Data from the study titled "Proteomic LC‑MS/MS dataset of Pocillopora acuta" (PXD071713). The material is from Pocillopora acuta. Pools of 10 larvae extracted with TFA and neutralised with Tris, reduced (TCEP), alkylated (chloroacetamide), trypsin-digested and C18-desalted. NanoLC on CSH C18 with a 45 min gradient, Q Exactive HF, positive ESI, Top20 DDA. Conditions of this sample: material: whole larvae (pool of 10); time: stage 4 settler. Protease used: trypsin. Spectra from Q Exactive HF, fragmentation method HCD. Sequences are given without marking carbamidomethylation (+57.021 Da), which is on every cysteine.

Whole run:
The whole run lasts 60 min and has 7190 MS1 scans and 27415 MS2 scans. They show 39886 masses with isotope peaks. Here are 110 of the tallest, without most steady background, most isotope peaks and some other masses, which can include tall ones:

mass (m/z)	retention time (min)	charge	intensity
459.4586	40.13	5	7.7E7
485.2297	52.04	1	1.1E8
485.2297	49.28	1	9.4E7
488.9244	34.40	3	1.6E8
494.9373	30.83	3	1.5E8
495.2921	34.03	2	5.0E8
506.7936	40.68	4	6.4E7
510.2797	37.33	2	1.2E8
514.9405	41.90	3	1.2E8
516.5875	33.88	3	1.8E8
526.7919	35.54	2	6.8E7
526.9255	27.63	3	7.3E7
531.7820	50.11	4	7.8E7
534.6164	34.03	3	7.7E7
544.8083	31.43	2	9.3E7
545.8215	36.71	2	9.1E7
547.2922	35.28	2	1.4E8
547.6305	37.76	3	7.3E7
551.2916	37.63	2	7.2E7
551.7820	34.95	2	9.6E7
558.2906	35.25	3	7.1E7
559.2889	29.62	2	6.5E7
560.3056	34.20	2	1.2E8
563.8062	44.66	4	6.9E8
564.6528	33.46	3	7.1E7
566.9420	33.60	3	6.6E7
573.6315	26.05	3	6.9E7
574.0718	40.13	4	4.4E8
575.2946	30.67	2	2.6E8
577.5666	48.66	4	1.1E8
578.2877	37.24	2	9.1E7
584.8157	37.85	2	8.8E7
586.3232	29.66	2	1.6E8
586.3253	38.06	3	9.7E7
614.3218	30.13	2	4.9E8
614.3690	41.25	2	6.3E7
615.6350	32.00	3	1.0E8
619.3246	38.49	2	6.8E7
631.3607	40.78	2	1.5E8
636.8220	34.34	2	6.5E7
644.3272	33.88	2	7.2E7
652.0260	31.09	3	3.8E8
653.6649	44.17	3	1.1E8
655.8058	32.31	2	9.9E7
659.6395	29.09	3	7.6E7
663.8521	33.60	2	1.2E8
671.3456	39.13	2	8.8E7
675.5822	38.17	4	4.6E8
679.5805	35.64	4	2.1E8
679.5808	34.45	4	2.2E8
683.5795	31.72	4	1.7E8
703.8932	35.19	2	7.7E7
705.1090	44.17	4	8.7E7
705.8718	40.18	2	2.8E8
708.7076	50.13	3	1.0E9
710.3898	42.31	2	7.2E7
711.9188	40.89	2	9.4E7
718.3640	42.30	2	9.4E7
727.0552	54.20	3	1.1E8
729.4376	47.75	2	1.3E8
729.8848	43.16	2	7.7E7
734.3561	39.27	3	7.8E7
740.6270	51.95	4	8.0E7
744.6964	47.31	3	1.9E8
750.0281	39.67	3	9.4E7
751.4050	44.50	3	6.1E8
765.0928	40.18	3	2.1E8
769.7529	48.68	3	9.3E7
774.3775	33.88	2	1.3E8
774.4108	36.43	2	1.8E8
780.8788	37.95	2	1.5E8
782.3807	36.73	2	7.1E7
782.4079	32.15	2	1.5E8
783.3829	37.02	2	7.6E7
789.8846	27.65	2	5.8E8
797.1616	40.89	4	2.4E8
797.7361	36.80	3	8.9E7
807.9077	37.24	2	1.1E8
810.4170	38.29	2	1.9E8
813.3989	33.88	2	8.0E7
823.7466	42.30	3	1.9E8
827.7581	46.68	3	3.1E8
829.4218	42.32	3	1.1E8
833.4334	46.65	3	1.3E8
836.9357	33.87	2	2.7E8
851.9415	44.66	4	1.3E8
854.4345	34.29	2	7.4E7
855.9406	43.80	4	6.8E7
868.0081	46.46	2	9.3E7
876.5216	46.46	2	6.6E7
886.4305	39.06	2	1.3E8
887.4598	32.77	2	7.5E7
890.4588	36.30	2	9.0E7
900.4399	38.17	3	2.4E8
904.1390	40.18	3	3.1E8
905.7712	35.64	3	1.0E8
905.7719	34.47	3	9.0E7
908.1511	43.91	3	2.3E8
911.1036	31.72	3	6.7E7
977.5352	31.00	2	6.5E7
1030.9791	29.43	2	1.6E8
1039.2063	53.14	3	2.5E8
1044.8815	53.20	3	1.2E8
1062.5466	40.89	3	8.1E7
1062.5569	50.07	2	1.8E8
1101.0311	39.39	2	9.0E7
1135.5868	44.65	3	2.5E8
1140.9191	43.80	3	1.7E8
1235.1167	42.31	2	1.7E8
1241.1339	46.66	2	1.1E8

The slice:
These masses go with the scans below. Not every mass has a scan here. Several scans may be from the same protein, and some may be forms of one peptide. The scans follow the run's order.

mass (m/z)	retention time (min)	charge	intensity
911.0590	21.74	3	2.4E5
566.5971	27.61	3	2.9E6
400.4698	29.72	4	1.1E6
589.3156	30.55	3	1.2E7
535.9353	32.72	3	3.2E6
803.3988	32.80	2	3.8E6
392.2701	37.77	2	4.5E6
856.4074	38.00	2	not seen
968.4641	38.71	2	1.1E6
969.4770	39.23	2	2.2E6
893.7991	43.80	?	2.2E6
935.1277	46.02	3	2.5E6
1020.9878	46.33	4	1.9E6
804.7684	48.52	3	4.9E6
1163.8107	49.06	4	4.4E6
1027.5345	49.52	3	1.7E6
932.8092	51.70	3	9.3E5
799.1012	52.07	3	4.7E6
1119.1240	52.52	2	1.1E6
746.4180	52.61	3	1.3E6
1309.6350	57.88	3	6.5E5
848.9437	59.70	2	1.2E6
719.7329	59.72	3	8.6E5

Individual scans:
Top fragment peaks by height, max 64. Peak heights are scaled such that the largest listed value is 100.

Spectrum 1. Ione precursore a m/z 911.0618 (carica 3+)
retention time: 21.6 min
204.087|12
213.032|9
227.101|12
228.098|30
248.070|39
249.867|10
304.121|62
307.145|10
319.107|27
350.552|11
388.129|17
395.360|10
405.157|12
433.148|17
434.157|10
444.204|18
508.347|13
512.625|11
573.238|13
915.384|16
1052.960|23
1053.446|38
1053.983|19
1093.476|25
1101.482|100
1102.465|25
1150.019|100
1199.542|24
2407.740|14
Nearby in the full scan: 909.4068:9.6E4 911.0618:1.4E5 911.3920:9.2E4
Peak annotations: y2 at 307.145; y3 at 444.204; y4 at 573.238; y7 at 915.384; y10 at 1199.542; y19 2+ at 1052.960; y20 2+ at 1101.482; y21 2+ at 1150.019; b2 at 248.070; b3 at 319.107; b4 at 433.148; a4 at 405.157
Interpretation: SCANPPPQYGGSGCVGLNDQVEHCK 90%
From: Hemicentin-1 (PMEA_00016054, A0AAU9X4B3, Pocillopora meandrina)

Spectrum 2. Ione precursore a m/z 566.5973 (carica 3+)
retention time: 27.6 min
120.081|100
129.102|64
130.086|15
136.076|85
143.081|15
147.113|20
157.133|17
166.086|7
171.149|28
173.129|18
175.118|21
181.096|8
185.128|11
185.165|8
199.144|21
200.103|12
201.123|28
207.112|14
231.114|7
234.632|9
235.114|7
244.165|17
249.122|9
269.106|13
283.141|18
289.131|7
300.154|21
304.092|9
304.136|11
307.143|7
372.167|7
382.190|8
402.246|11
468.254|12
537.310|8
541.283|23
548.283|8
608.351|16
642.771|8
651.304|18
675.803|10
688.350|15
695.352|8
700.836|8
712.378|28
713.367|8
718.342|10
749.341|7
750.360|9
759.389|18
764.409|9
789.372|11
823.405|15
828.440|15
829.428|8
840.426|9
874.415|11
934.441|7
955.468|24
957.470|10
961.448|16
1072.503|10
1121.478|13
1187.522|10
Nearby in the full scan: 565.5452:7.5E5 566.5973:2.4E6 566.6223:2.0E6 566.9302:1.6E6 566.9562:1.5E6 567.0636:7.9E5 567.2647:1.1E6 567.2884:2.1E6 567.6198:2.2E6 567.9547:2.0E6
Peak annotations: y1 at 147.113; y4 at 537.310; y5 at 608.351; y7 at 828.440; y8 at 957.470; y9 at 1072.503; y10 at 1187.522; y11 2+ at 675.803; y12 2+ at 749.341; b2 at 201.123; y1-H2O at 129.102; y1-NH3 at 130.086; a2 at 173.129; imm. F at 120.081; imm. Y at 136.076
Interpretation: LSFYDDEGYAAYRK 99%
From: Translocon-associated protein subunit delta (pdam_00010945, A0A3M6UH72, Pocillopora damicornis)

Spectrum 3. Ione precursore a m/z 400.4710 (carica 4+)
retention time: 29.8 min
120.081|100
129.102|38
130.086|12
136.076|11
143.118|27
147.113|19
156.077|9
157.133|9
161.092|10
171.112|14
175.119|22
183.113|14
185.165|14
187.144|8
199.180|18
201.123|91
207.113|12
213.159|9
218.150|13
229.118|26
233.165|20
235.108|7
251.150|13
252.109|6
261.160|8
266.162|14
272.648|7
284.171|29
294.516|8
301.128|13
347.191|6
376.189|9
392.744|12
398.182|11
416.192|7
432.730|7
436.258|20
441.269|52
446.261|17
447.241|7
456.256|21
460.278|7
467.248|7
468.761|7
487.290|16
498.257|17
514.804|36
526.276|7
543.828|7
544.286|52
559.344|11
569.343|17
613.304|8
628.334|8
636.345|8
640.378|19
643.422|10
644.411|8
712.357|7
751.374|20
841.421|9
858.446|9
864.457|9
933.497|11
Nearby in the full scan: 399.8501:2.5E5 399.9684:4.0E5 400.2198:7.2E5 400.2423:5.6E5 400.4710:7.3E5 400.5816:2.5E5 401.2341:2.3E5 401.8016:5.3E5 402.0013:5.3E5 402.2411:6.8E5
Peak annotations: y1 at 147.113; y2 at 284.171; y4 at 544.286; y4 2+ at 272.648; y7 at 858.446; y8 2+ at 498.257; y10 2+ at 628.334; b2 at 229.118; y1-H2O at 129.102; y1-NH3 at 130.086; y2-H2O at 266.162; y4-H2O at 526.276; y7-NH3 at 841.421; a2 at 201.123; internal DLF at 376.189; internal PYH at 398.182; imm. F at 120.081; imm. Y at 136.076
Interpretation: IDLFIHNTVPYHK at M+2 99%
From: procollagen-lysine 5-dioxygenase (pdam_00005243, A0A3M6T4Z7, Pocillopora damicornis)

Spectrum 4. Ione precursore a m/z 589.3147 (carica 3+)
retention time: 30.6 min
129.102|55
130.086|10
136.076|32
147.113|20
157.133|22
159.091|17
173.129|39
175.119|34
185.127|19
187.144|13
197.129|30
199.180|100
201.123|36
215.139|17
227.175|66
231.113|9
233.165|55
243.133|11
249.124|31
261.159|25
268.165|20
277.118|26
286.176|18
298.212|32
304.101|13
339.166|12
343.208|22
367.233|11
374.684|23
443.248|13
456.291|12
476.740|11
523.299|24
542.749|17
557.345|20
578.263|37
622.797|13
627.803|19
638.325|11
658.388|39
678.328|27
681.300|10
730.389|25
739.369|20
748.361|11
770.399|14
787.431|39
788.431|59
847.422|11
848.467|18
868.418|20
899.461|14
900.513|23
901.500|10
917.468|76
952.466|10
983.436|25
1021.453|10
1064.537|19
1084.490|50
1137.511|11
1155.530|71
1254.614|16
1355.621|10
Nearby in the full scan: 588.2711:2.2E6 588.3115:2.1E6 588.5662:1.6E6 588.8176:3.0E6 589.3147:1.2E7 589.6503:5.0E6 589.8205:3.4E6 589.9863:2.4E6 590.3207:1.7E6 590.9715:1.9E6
Peak annotations: y1 at 175.119; y4 at 523.299; y5 at 638.325; y6 at 739.369; y7 at 868.418; y8 at 983.436; y9 at 1084.490; y9 2+ at 542.749; y10 at 1155.530; y10 2+ at 578.263; y11 2+ at 627.803; y12 2+ at 678.328; b2 at 227.175; b3 at 298.212; y10-H2O at 1137.511; a2 at 199.180; internal AIT-H2O at 268.165; internal AIT at 286.176; imm. Y at 136.076
Interpretation: LLAITVATDETDGYKR 99%
From: procollagen-lysine 5-dioxygenase (pdam_00005243, A0A3M6T4Z7, Pocillopora damicornis)

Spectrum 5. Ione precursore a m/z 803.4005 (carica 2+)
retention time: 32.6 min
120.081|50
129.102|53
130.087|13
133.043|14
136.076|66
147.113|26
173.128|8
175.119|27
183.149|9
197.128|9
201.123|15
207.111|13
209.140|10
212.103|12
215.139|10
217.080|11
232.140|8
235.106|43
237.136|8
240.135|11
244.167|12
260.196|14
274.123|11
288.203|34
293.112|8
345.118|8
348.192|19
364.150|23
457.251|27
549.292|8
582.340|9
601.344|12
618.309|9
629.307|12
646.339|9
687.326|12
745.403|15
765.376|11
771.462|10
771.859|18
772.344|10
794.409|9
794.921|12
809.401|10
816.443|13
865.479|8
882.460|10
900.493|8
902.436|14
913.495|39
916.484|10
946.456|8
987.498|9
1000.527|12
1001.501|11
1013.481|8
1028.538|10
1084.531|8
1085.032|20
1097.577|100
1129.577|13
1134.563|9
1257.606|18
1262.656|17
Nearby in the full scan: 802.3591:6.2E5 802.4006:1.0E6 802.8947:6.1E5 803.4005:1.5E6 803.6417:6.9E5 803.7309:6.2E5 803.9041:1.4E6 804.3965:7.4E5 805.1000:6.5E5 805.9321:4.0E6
Peak annotations: y1 at 147.113; y2 at 260.196; y6 at 618.309; y7 at 765.376; y8 at 902.436; b2 at 217.080; b3 at 364.150; y1-H2O at 129.102; y1-NH3 at 130.087; imm. F at 120.081
Interpretation: TDFLVQHFGEGDLK 98%
From: Sulfatase N-terminal domain-containing protein (PMEA_00011906, A0AAU9WUD3, Pocillopora meandrina)
Probable co-eluting peptide: YAICPSPPLTCGLR (2+), giving y1 at 175.119; b2 at 235.106; y2 at 288.203; b3 at 348.192; y7 at 816.443; y8 at 913.495; y9 at 1000.527; y10 at 1097.577; y11 at 1257.606

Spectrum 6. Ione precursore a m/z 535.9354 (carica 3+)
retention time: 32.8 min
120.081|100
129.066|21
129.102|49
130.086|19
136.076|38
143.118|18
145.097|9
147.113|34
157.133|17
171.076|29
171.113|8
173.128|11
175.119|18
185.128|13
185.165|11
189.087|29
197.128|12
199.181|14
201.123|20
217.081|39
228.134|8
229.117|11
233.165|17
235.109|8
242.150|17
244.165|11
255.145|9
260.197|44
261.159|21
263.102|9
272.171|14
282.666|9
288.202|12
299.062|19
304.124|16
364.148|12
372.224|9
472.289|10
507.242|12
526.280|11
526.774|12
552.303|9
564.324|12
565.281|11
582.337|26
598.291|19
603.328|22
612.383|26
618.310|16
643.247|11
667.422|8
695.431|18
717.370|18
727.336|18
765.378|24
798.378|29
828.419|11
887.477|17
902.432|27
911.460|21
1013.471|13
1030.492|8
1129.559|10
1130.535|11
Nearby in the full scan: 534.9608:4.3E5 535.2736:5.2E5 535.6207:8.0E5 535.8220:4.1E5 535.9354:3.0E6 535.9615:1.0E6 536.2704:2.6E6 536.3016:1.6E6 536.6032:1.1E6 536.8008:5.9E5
The same neutral mass as scan 5, at another charge and at about the same time. The peaks in common include scan 5's b2, b3, y1, y2, y6, y7 and y8.
Peak annotations: y1 at 147.113; y2 at 260.197; y6 at 618.310; y7 at 765.378; y8 at 902.432; y9 at 1030.492; y10 at 1129.559; y10 2+ at 565.281; b2 at 217.081; b3 at 364.148; y1-H2O at 129.102; y1-NH3 at 130.086; y9-NH3 at 1013.471; y9-NH3 2+ at 507.242; a2 at 189.087; imm. F at 120.081
Interpretation: TDFLVQHFGEGDLK 99%
From: Sulfatase N-terminal domain-containing protein (PMEA_00011906, A0AAU9WUD3, Pocillopora meandrina)
Probable co-eluting peptide: LAGINPMSLR (2+), giving y1 at 175.119; b2 at 185.128; b3 at 242.150; y2 at 288.202; y5 at 603.328; y6 at 717.370; y8 at 887.477

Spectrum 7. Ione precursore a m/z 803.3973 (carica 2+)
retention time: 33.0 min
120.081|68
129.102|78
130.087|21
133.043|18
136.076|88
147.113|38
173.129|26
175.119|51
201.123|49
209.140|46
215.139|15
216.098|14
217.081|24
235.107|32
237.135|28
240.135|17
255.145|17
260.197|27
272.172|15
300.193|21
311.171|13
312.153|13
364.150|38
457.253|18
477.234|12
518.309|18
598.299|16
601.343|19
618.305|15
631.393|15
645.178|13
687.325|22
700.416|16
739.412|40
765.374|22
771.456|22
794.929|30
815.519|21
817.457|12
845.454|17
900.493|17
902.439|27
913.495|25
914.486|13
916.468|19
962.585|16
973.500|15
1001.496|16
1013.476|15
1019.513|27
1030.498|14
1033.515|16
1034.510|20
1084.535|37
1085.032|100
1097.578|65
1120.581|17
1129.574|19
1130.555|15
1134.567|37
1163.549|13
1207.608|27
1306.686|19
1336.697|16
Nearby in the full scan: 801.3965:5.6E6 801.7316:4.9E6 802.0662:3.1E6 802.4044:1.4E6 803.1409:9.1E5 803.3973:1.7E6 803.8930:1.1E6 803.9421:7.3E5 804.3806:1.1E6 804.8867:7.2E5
Same neutral mass as scan 6, at another charge and at about the same time. Recurring here: scan 6's b3, y1, y2, y6, y7, y8, y9 and y10.
Peak annotations: y1 at 147.113; y2 at 260.197; y6 at 618.305; y7 at 765.374; y8 at 902.439; y9 at 1030.498; y10 at 1129.574; b2 at 217.081; b3 at 364.150; b4 at 477.234; y1-H2O at 129.102; y1-NH3 at 130.087; y9-NH3 at 1013.476; b6-NH3 at 687.325; imm. F at 120.081
Interpretation: TDFLVQHFGEGDLK 99%
From: Sulfatase N-terminal domain-containing protein (PMEA_00011906, A0AAU9WUD3, Pocillopora meandrina)

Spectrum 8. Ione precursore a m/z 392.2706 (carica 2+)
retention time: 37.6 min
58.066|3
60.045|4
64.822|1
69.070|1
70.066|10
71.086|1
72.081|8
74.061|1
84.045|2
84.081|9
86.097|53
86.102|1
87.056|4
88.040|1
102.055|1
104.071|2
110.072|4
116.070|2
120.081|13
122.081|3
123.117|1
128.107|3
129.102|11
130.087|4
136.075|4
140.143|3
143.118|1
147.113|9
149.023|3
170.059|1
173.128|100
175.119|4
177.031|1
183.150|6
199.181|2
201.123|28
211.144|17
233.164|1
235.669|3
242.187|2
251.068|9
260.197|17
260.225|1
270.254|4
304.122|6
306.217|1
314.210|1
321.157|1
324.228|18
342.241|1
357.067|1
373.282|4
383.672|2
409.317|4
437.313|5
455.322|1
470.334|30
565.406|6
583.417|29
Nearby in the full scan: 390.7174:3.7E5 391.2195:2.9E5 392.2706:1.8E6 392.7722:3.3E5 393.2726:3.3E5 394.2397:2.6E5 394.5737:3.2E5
Peak annotations: y1 at 147.113; y2 at 260.197; y3 at 373.282; y4 at 470.334; y4 2+ at 235.669; y5 at 583.417; b2 at 201.123; b3 at 314.210; y1-H2O at 129.102; y1-NH3 at 130.087; y2-H2O at 242.187; a1 at 60.045; a2 at 173.128; internal LP-CO at 183.150; internal LP at 211.144; internal ILP at 324.228; internal ILPL at 437.313; imm. P at 70.066; imm. K-NH3 at 84.081; imm. L/I at 86.097
Interpretation: SILPLLK 99%
From: Sulfatase N-terminal domain-containing protein (PMEA_00011906, A0AAU9WUD3, Pocillopora meandrina)

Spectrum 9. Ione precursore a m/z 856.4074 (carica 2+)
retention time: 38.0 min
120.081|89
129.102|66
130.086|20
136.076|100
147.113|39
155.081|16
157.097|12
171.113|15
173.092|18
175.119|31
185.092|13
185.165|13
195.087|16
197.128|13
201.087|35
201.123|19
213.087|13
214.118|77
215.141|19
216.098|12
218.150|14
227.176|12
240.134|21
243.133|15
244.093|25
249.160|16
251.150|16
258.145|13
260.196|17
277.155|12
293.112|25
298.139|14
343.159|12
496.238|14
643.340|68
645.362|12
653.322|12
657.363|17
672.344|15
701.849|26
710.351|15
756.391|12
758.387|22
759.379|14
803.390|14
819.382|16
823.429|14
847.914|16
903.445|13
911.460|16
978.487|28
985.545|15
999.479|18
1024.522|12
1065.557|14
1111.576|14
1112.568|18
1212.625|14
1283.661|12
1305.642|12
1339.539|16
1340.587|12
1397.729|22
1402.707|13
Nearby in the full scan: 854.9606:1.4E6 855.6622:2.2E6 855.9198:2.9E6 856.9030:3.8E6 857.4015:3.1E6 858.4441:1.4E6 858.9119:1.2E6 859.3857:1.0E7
Peak annotations: y1 at 147.113; y2 at 260.196; y12 at 1402.707; y12 2+ at 701.849; y13 2+ at 759.379; b2 at 195.087; b12 at 1339.539; y1-H2O at 129.102; y1-NH3 at 130.086; y11-H2O at 1283.661; imm. Y at 136.076
Interpretation: HGDTYASDYLTDILK 90%
From: Sulfatase N-terminal domain-containing protein (PMEA_00011906, A0AAU9WUD3, Pocillopora meandrina)

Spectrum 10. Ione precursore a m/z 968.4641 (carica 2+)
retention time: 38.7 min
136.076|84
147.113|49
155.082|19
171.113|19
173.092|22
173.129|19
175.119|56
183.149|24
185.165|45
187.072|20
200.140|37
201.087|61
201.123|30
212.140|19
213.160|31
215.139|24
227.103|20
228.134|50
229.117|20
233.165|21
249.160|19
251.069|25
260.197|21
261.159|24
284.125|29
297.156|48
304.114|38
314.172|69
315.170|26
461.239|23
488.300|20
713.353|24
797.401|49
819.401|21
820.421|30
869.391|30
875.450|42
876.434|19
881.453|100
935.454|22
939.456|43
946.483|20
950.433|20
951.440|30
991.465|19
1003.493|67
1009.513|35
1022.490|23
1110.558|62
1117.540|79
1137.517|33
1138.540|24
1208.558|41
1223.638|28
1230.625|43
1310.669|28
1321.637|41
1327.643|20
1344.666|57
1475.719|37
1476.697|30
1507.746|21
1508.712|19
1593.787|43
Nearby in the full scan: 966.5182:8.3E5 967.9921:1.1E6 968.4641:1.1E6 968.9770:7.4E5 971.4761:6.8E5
Peak annotations: y1 at 147.113; y2 at 260.197; y8 at 946.483; y9 at 1003.493; y10 at 1117.540; y11 at 1230.625; y12 at 1344.666; y13 at 1475.719; b2 at 201.087; b3 at 314.172; b4 at 461.239; b7 at 819.401; y12-NH3 at 1327.643; a2 at 173.092
Interpretation: AEIFMNLNGAEEEVEIK 90%
From: procollagen-lysine 5-dioxygenase (pdam_00005243, A0A3M6T4Z7, Pocillopora damicornis)

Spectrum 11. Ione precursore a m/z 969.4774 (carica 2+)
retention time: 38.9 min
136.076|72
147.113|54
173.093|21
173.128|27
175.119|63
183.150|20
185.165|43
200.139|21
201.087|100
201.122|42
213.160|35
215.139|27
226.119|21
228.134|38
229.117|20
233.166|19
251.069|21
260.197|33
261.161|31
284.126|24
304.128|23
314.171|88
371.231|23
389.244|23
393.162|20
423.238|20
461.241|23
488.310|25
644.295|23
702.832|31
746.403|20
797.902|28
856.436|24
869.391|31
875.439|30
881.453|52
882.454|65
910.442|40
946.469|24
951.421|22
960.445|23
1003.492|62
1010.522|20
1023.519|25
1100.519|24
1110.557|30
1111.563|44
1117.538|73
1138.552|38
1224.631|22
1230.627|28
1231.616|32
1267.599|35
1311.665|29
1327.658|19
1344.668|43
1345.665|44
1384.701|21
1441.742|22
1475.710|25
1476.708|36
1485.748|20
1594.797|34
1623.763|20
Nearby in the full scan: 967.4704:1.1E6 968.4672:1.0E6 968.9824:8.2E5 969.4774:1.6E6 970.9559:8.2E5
Peak annotations: y1 at 147.113; y2 at 260.197; y3 at 389.244; y4 at 488.310; y6 at 746.403; y7 at 875.439; y8 at 946.469; y9 at 1003.492; y10 at 1117.538; y11 at 1230.627; y12 at 1344.668; y13 at 1475.710; b2 at 201.087; b3 at 314.171; b4 at 461.241; y3-H2O at 371.231; y10-NH3 at 1100.519; y12-NH3 at 1327.658; a2 at 173.093; internal FMN at 393.162; y12 iso1 at 1345.665; y13 iso1 at 1476.708
Interpretation: AEIFMNLNGAEEEVEIK at M+2 98%
From: procollagen-lysine 5-dioxygenase (pdam_00005243, A0A3M6T4Z7, Pocillopora damicornis)

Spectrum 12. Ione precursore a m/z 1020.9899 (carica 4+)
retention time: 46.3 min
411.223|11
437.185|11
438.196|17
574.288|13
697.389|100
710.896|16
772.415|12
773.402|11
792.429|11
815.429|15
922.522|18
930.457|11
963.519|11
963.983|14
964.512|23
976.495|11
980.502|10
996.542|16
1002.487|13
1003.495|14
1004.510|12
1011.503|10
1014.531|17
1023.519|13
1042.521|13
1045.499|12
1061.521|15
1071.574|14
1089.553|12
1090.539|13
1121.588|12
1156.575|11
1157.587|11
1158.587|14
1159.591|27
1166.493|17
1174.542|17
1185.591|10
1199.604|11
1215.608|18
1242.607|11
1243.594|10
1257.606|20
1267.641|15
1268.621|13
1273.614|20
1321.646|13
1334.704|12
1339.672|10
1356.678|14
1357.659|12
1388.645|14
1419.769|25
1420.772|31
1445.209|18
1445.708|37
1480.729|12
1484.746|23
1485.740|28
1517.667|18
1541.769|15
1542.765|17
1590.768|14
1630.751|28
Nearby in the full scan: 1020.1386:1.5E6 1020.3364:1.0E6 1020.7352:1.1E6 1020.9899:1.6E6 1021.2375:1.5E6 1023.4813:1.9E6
Peak annotations: y3 at 411.223; y4 at 574.288; y6 at 815.429; y7 at 930.457; y8 at 1045.499; y9 at 1174.542; y10 at 1273.614; y11 at 1388.645; y12 at 1517.667; y13 at 1630.751; y24 2+ at 1445.209; y25 2+ at 1480.729; y27 2+ at 1590.768; y31 3+ at 1185.591; b3 at 437.185; b22-H2O 2+ at 1215.608; y24 2+ iso1 at 1445.708
Interpretation: YLCSGGFIGYAPVFHQVVTDHVIEDVEDDQLYYTK at M+3 90%
From: procollagen-lysine 5-dioxygenase (pdam_00005243, A0A3M6T4Z7, Pocillopora damicornis)

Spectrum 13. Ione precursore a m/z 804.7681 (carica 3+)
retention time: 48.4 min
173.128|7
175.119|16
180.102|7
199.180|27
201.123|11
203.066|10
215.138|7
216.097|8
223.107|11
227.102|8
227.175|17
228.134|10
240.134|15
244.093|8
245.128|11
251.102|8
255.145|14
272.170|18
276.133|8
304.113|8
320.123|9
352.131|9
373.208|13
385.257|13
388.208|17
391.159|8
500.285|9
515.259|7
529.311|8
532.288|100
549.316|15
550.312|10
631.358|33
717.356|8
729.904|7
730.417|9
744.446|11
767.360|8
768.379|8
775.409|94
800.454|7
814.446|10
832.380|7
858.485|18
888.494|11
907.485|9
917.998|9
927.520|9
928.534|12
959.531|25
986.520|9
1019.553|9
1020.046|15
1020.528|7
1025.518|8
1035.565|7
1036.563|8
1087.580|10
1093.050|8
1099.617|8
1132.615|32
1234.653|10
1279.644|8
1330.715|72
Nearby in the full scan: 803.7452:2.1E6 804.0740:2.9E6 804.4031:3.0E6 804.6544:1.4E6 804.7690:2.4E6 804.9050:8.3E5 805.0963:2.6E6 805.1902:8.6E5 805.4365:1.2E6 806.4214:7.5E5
Peak annotations: y1 at 175.119; y4 at 549.316; y6 at 775.409; y6 2+ at 388.208; y7 at 888.494; y8 at 1035.565; y9 at 1132.615; y11 at 1330.715; y12 2+ at 729.904; y17 2+ at 1019.553; b2 at 227.175; y4-NH3 at 532.288; a2 at 199.180; internal PE at 227.102; internal LN at 228.134; internal PF at 245.128; internal M(ox)GF at 352.131; y17 2+ iso1 at 1020.046; y8 iso1 at 1036.563
Interpretation: ILM(ox)GFFVEKPTPFIPEFLNR at M+1 99%
From: a variant or close relative of procollagen-lysine 5-dioxygenase (pdam_00005243, A0A3M6T4Z7, Pocillopora damicornis)

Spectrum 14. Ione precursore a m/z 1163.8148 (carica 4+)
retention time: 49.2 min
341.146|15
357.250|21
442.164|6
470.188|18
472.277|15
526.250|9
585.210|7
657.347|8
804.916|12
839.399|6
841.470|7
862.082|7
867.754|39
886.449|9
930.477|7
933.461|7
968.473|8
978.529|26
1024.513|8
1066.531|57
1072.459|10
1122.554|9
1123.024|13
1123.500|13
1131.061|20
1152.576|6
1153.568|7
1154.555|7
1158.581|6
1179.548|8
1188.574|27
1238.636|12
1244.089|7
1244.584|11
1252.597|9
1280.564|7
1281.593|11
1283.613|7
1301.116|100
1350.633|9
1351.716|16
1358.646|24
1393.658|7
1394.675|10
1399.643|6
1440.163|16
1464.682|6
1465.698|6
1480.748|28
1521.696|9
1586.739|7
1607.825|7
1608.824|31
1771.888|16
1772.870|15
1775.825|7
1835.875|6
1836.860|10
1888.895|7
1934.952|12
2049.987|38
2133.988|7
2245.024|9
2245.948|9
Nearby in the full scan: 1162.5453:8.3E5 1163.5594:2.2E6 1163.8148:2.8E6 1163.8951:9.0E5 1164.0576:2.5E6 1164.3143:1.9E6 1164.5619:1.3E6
Peak annotations: y3 at 357.250; y4 at 472.277; y8 at 930.477; y16 2+ at 968.473; y18 2+ at 1066.531; y19 2+ at 1131.061; y20 2+ at 1188.574; y21 2+ at 1252.597; y22 2+ at 1301.116; y22 3+ at 867.754; y23 2+ at 1358.646; y24 2+ at 1440.163; y25 2+ at 1521.696; y30 2+ at 1836.860; b6 at 657.347; b8 at 841.470; b9 at 978.529; b11 at 1238.636; b12 at 1351.716; b13 at 1480.748; b14 at 1608.824; b14 2+ at 804.916; b15 at 1771.888; b15 2+ at 886.449; b16 at 1934.952; b17 at 2049.987; b24 2+ at 1393.658; y19-NH3 2+ at 1122.554; y20-H2O 2+ at 1179.548; y21-NH3 2+ at 1244.089; internal DPQ at 341.146; internal YYD at 442.164; internal PQDE at 470.188; internal PVAEE at 526.250; y21-NH3 2+ iso1 at 1244.584
Interpretation: ITIEEALAHPYLEQYYDPQDEPVAEEPFRFETELDDLPK at M+2 99%
From: Mitogen-activated protein kinase (pdam_00020223, A0A3M6TX07, Pocillopora damicornis)

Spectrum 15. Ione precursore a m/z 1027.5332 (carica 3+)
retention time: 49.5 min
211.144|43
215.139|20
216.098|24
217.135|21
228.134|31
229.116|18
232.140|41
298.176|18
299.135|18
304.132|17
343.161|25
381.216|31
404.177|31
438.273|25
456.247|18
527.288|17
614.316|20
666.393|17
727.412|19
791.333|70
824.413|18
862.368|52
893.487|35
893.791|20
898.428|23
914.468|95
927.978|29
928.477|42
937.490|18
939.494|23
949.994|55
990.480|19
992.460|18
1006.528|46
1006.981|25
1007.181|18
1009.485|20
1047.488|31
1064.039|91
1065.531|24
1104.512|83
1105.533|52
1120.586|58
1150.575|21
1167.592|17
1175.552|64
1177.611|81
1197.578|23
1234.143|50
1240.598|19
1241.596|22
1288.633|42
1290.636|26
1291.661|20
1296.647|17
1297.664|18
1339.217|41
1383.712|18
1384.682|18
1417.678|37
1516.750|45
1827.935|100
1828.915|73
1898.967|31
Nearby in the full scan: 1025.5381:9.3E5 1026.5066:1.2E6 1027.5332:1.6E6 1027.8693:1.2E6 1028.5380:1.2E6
Peak annotations: y2 at 232.140; y7 at 791.333; y8 at 862.368; y9 at 990.480; y10 at 1047.488; y11 at 1104.512; y12 at 1175.552; y13 at 1288.633; y14 at 1417.678; y15 at 1516.750; y18 at 1827.935; y18 2+ at 914.468; y19 at 1898.967; y19 2+ at 949.994; y20 2+ at 1006.528; y21 2+ at 1064.039; y22 2+ at 1120.586; y23 2+ at 1177.611; y24 2+ at 1234.143; y26 2+ at 1339.217; b4 at 404.177; b6 at 614.316; b7 at 727.412; b3-H2O at 299.135; b8-NH3 at 824.413; b9-NH3 at 937.490; internal PI at 211.144; internal TI at 215.139; internal SQ at 216.098; internal LN at 228.134; internal SPI at 298.176; internal NID at 343.161; internal PILN at 438.273; internal LNID at 456.247
Interpretation: TSQSPILNIDIAPTIVELAGGKAPESMDGR 99%
From: Sulfatase N-terminal domain-containing protein (PMEA_00011906, A0AAU9WUD3, Pocillopora meandrina)

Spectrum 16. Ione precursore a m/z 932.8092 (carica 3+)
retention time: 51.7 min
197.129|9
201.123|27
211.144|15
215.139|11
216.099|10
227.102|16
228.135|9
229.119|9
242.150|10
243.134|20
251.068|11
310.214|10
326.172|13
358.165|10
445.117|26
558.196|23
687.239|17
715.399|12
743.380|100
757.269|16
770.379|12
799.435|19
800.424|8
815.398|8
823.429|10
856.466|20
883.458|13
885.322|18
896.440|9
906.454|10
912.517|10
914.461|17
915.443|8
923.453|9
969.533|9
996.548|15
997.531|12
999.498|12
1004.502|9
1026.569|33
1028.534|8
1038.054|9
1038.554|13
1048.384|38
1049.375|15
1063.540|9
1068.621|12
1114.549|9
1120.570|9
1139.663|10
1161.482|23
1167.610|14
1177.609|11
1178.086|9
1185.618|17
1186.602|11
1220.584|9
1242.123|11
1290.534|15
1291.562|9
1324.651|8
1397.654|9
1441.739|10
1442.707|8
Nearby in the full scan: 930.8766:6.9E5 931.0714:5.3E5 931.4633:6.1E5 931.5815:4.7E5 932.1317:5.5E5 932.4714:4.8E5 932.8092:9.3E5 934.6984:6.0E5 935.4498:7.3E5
Peak annotations: y6 at 770.379; y7 at 883.458; y8 at 996.548; y17 2+ at 999.498; y18 2+ at 1063.540; y20 2+ at 1177.609; y21 2+ at 1242.123; b2 at 201.123; b7 at 799.435
Interpretation: SLIEDLQSEISEKDNVIIEMYSLK 90%
From: CARD domain-containing protein (pdam_00020312, A0A3M6TTX1, Pocillopora damicornis)

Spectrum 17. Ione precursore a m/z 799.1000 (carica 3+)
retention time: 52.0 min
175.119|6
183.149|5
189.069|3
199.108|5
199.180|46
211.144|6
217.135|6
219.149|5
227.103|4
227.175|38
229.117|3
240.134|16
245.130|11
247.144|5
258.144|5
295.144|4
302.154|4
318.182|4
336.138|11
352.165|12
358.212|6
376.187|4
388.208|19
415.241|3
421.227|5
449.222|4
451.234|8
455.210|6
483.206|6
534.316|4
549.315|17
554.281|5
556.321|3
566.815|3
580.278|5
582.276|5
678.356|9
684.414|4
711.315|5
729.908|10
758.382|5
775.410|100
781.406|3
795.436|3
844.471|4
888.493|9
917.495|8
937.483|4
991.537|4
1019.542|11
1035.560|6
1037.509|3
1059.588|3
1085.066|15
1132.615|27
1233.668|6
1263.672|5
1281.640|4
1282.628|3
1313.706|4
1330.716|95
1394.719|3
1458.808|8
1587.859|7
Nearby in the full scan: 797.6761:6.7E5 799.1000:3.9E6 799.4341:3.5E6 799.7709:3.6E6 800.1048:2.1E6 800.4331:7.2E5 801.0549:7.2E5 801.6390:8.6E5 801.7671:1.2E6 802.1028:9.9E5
Peak annotations: y1 at 175.119; y4 at 549.315; y5 at 678.356; y6 at 775.410; y6 2+ at 388.208; y7 at 888.493; y8 at 1035.560; y9 at 1132.615; y9 2+ at 566.815; y10 at 1233.668; y11 at 1330.716; y12 at 1458.808; y12 2+ at 729.908; y13 at 1587.859; y15 2+ at 917.495; y17 2+ at 1019.542; y18 2+ at 1085.066; b2 at 227.175; b3 at 358.212; b4 at 415.241; b8 at 937.483; b11 at 1263.672; y6-NH3 at 758.382; a2 at 199.180; internal IP-CO at 183.149; internal MG at 189.069; internal PT at 199.108; internal IP at 211.144; internal LM-CO at 217.135; internal FV-CO at 219.149; internal PE at 227.103; internal VE at 229.117; internal EK-H2O at 240.134; internal LM at 245.130; internal FV at 247.144; internal EK at 258.144; internal FF at 295.144; internal LMG at 302.154; internal MGF at 336.138; internal GFF at 352.165; internal FVE at 376.187; internal LMGF at 449.222; internal GFFV at 451.234; internal MGFF at 483.206
Interpretation: ILMGFFVEKPTPFIPEFLNR 99%
From: a variant or close relative of procollagen-lysine 5-dioxygenase (pdam_00005243, A0A3M6T4Z7, Pocillopora damicornis)

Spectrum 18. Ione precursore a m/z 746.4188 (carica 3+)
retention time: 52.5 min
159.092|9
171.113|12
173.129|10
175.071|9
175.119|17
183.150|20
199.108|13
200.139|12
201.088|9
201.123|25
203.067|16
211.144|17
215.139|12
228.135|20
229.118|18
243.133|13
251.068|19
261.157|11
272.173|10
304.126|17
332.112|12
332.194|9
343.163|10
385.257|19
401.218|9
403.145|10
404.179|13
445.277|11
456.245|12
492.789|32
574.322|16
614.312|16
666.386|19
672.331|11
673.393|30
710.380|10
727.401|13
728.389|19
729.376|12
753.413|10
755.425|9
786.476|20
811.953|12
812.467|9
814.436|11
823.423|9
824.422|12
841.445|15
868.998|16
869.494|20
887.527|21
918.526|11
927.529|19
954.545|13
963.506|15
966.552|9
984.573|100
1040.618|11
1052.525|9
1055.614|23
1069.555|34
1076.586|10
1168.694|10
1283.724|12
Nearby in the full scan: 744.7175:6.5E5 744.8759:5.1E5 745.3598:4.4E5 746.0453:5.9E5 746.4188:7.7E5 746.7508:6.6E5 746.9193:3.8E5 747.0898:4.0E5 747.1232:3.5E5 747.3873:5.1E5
Against scan 15, the neutral mass is about 843.34 Da lighter. Recurring here: that scan's b4, b6 and b7. Shifted by that mass, divided by the ion's charge: that scan's y14 to 574.322 (y6 here), y15 to 673.393 (y7 here), y18 to 984.573 (y10 here), y18 2+ to 492.789 (y10 2+ here), y19 to 1055.614 (y11 here).
Peak annotations: y3 at 261.157; y4 at 332.194; y5 at 445.277; y6 at 574.322; y7 at 673.393; y8 at 786.476; y9 at 887.527; y10 at 984.573; y10 2+ at 492.789; y11 at 1055.614; y12 at 1168.694; y13 at 1283.724; y16 2+ at 812.467; b4 at 404.179; b6 at 614.312; b7 at 727.401; b8 at 841.445; b10 at 1069.555; y10-H2O at 966.552; b7-NH3 at 710.380; b8-H2O at 823.423; b8-NH3 at 824.422; b10-NH3 at 1052.525; internal PT-CO at 171.113; internal PI-CO at 183.150; internal PT at 199.108; internal LN-CO at 200.139; internal ID-CO at 201.123; internal PI at 211.144; internal TI at 215.139; internal LN at 228.135; internal ID at 229.118; internal EL at 243.133; internal NID at 343.163; internal LNID at 456.245; internal PILNID at 666.386
Interpretation: TSQSPILNIDIAPTIVELAGGK 99%
From: Sulfatase N-terminal domain-containing protein (PMEA_00011906, A0AAU9WUD3, Pocillopora meandrina)

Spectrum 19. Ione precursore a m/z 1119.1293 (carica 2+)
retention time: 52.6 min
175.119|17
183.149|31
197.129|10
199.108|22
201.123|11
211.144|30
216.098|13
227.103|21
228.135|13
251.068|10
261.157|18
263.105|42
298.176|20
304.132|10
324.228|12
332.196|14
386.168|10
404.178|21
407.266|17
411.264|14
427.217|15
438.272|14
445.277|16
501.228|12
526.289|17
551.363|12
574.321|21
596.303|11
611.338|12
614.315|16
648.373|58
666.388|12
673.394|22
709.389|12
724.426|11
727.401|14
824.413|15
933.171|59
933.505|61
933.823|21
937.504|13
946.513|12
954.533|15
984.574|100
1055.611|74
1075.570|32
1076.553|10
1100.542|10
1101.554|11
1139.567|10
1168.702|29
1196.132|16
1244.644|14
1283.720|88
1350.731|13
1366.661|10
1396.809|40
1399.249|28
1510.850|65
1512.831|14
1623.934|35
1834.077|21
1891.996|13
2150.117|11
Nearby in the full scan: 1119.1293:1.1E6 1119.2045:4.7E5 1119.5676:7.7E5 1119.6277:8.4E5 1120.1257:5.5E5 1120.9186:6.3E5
Same neutral mass as scan 18, in a different charge state and at about the same time. The peaks in common include scan 18's y4, y5, y6, y7, y10, y11, y12 and y13.
Peak annotations: y3 at 261.157; y4 at 332.196; y5 at 445.277; y6 at 574.321; y7 at 673.394; y10 at 984.574; y11 at 1055.611; y12 at 1168.702; y13 at 1283.720; y14 at 1396.809; y15 at 1510.850; y16 at 1623.934; y18 at 1834.077; b4 at 404.178; b5 at 501.228; b6 at 614.315; b7 at 727.401; b9 at 954.533; b13 at 1350.731; b4-H2O at 386.168; b6-H2O at 596.303; b7-H2O at 709.389; b8-NH3 at 824.413; b9-NH3 at 937.504; internal PI-CO at 183.149; internal PT at 199.108; internal PI at 211.144; internal SQ at 216.098; internal LN at 228.135; internal SPI at 298.176; internal PIL at 324.228; internal SPIL at 411.264; internal PILN at 438.272; internal PILNID at 666.388
Interpretation: TSQSPILNIDIAPTIVELAGGK 90%
From: Sulfatase N-terminal domain-containing protein (PMEA_00011906, A0AAU9WUD3, Pocillopora meandrina)

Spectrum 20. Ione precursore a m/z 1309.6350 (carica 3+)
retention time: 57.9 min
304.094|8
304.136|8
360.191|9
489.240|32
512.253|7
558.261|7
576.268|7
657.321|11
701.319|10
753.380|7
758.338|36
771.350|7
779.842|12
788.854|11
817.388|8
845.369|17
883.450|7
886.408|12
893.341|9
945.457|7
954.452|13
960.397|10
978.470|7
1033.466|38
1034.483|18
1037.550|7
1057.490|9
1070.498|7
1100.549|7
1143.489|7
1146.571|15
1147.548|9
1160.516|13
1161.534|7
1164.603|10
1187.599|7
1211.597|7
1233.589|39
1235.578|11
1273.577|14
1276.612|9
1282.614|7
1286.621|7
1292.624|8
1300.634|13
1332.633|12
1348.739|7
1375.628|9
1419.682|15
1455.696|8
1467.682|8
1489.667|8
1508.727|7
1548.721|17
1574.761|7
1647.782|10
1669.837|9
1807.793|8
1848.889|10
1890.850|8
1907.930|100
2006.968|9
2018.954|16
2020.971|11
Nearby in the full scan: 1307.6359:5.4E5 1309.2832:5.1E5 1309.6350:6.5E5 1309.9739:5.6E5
Peak annotations: y4 at 489.240; y6 at 701.319; y7 at 758.338; y8 at 886.408; y9 at 1033.466; y10 at 1146.571; y11 at 1233.589; y12 at 1332.633; y13 at 1419.682; y14 at 1548.721; y15 at 1647.782; y17 at 1907.930; y17 2+ at 954.452; y18 at 2006.968; y23 2+ at 1276.612; b8 at 845.369; b9 at 960.397; b11 at 1160.516; b12 at 1273.577; b14 at 1489.667; b15 2+ at 788.854; b19 at 2018.954; y17-NH3 at 1890.850; y17-H2O 2+ at 945.457; b11-NH3 at 1143.489; b15-H2O 2+ at 779.842; internal VPY at 360.191; internal PYVES at 576.268
Interpretation: DESNKDGVDSILTDSMVLVPYVESVSIFQGPDGEQR at M+1 99%
From: Laminin subunit beta-1 (PMEA_00027783, A0AAU9XSY2, Pocillopora meandrina)

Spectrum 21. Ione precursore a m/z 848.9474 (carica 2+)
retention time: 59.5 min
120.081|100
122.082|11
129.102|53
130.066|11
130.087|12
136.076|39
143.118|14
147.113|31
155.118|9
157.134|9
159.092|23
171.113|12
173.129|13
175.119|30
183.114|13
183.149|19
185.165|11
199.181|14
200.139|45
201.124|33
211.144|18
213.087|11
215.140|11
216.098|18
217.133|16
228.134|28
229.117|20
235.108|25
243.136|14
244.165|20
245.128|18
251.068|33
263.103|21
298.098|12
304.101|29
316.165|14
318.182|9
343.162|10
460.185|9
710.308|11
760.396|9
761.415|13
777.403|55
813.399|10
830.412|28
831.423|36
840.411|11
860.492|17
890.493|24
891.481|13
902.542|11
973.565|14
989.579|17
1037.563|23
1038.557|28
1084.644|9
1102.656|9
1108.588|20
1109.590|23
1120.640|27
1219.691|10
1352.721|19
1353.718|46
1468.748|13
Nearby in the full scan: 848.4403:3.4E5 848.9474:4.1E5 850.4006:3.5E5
Peak annotations: y1 at 147.113; y2 at 244.165; y7 at 761.415; y8 at 860.492; y9 at 973.565; y10 at 1120.640; y11 at 1219.691; b2 at 263.103; y1-H2O at 129.102; y1-NH3 at 130.087; b4-H2O at 460.185; a2 at 235.108; internal VFA at 318.182; imm. F at 120.081
Interpretation: DFSQVFIVFAGLEPK 99%
From: Gelsolin-like domain-containing protein (pdam_00011028, A0A3M6TX01, Pocillopora damicornis)
Probable co-eluting peptide: NIDPFAFLPFGFGPR (2+), giving y1 at 175.119; b2 at 228.134; b3 at 343.162; y7 at 777.403; y8 at 890.493; y10 at 1108.588; y12 at 1352.721

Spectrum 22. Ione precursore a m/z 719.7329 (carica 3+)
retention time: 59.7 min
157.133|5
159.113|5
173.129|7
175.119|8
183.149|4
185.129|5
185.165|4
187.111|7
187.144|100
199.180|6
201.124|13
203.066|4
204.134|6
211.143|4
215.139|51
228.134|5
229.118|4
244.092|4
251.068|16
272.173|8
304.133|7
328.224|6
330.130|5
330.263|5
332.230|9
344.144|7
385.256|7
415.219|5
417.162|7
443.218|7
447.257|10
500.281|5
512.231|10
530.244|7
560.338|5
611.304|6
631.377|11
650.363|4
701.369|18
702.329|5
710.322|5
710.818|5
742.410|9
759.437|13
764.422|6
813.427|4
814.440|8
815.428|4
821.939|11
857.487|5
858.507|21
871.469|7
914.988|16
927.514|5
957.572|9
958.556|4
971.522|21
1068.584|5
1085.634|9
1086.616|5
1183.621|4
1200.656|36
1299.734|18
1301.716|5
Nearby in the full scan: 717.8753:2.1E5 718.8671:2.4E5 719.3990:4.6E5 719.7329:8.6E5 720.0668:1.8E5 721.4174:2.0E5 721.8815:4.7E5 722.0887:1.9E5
Peak annotations: y2 at 204.134; y3 at 332.230; y4 at 447.257; y5 at 560.338; y6 at 631.377; y7 at 759.437; y8 at 858.507; y9 at 957.572; y10 at 1085.634; y11 at 1200.656; y12 at 1299.734; y12 2+ at 650.363; y14 2+ at 764.422; y15 2+ at 821.939; y16 2+ at 871.469; y17 2+ at 914.988; y18 2+ at 971.522; b2 at 215.139; b3 at 328.224; y7-NH3 at 742.410; y11-NH3 at 1183.621; y15-NH3 2+ at 813.427; a2 at 187.144; internal AL-CO at 157.133; internal LS-CO at 173.129; internal AL at 185.129; internal LS at 201.124; internal QV at 228.134; internal DL at 229.118; internal DQ at 244.092; internal VDD at 330.130; internal DDL at 344.144; internal LSVD at 415.219; internal SVDD at 417.162
Interpretation: TLLSVDDLVDQVVQALDKGK at M+1 99%
From: Sulfatase N-terminal domain-containing protein (PMEA_00011906, A0AAU9WUD3, Pocillopora meandrina)

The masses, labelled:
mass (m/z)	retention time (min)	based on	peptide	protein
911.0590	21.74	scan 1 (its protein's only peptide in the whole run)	SCANPPPQYGGSGCVGLNDQVEHCK	Hemicentin-1 (A0AAU9X4B3) (rests on one peptide)
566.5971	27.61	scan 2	LSFYDDEGYAAYRK	Translocon-associated protein subunit delta (A0A3M6UH72)
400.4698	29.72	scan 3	IDLFIHNTVPYHK at M+2	procollagen-lysine 5-dioxygenase (A0A3M6T4Z7)
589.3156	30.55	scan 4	LLAITVATDETDGYKR	procollagen-lysine 5-dioxygenase (A0A3M6T4Z7)
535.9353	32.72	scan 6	TDFLVQHFGEGDLK	Sulfatase N-terminal domain-containing protein (A0AAU9WUD3)
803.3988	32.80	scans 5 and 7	TDFLVQHFGEGDLK	Sulfatase N-terminal domain-containing protein (A0AAU9WUD3)
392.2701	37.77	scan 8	SILPLLK	Sulfatase N-terminal domain-containing protein (A0AAU9WUD3)
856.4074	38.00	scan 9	HGDTYASDYLTDILK	Sulfatase N-terminal domain-containing protein (A0AAU9WUD3)
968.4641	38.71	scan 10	AEIFMNLNGAEEEVEIK	procollagen-lysine 5-dioxygenase (A0A3M6T4Z7)
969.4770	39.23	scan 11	AEIFMNLNGAEEEVEIK at M+2	procollagen-lysine 5-dioxygenase (A0A3M6T4Z7)
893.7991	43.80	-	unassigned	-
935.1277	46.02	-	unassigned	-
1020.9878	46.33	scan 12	YLCSGGFIGYAPVFHQVVTDHVIEDVEDDQLYYTK at M+3	procollagen-lysine 5-dioxygenase (A0A3M6T4Z7)
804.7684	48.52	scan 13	ILM(ox)GFFVEKPTPFIPEFLNR at M+1	a variant or close relative of procollagen-lysine 5-dioxygenase (A0A3M6T4Z7)
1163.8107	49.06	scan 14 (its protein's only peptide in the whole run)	ITIEEALAHPYLEQYYDPQDEPVAEEPFRFETELDDLPK at M+2	Mitogen-activated protein kinase (A0A3M6TX07) (rests on one peptide)
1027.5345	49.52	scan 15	TSQSPILNIDIAPTIVELAGGKAPESMDGR	Sulfatase N-terminal domain-containing protein (A0AAU9WUD3)
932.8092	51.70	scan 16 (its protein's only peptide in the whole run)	SLIEDLQSEISEKDNVIIEMYSLK	CARD domain-containing protein (A0A3M6TTX1) (rests on one peptide)
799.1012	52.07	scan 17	ILMGFFVEKPTPFIPEFLNR	a variant or close relative of procollagen-lysine 5-dioxygenase (A0A3M6T4Z7)
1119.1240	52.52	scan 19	TSQSPILNIDIAPTIVELAGGK	Sulfatase N-terminal domain-containing protein (A0AAU9WUD3)
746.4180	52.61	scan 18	TSQSPILNIDIAPTIVELAGGK	Sulfatase N-terminal domain-containing protein (A0AAU9WUD3)
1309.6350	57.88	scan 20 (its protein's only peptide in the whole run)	DESNKDGVDSILTDSMVLVPYVESVSIFQGPDGEQR at M+1	Laminin subunit beta-1 (A0AAU9XSY2) (rests on one peptide)
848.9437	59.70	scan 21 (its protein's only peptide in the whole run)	DFSQVFIVFAGLEPK	Gelsolin-like domain-containing protein (A0A3M6TX01) (rests on one peptide)
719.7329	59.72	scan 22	TLLSVDDLVDQVVQALDKGK at M+1	Sulfatase N-terminal domain-containing protein (A0AAU9WUD3)

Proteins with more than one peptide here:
- Scans 3, 4, 10, 11, 12, 13 and 17: 5 peptides of procollagen-lysine 5-dioxygenase (pdam_00005243, A0A3M6T4Z7, Pocillopora damicornis) or of its close relatives.
- Scans 5, 6, 7, 8, 9, 15, 18, 19 and 22: 6 peptides of Sulfatase N-terminal domain-containing protein (PMEA_00011906, A0AAU9WUD3, Pocillopora meandrina). These scans cover residues 176-190, 278-297, 347-383 and 399-412 of its 518 residues.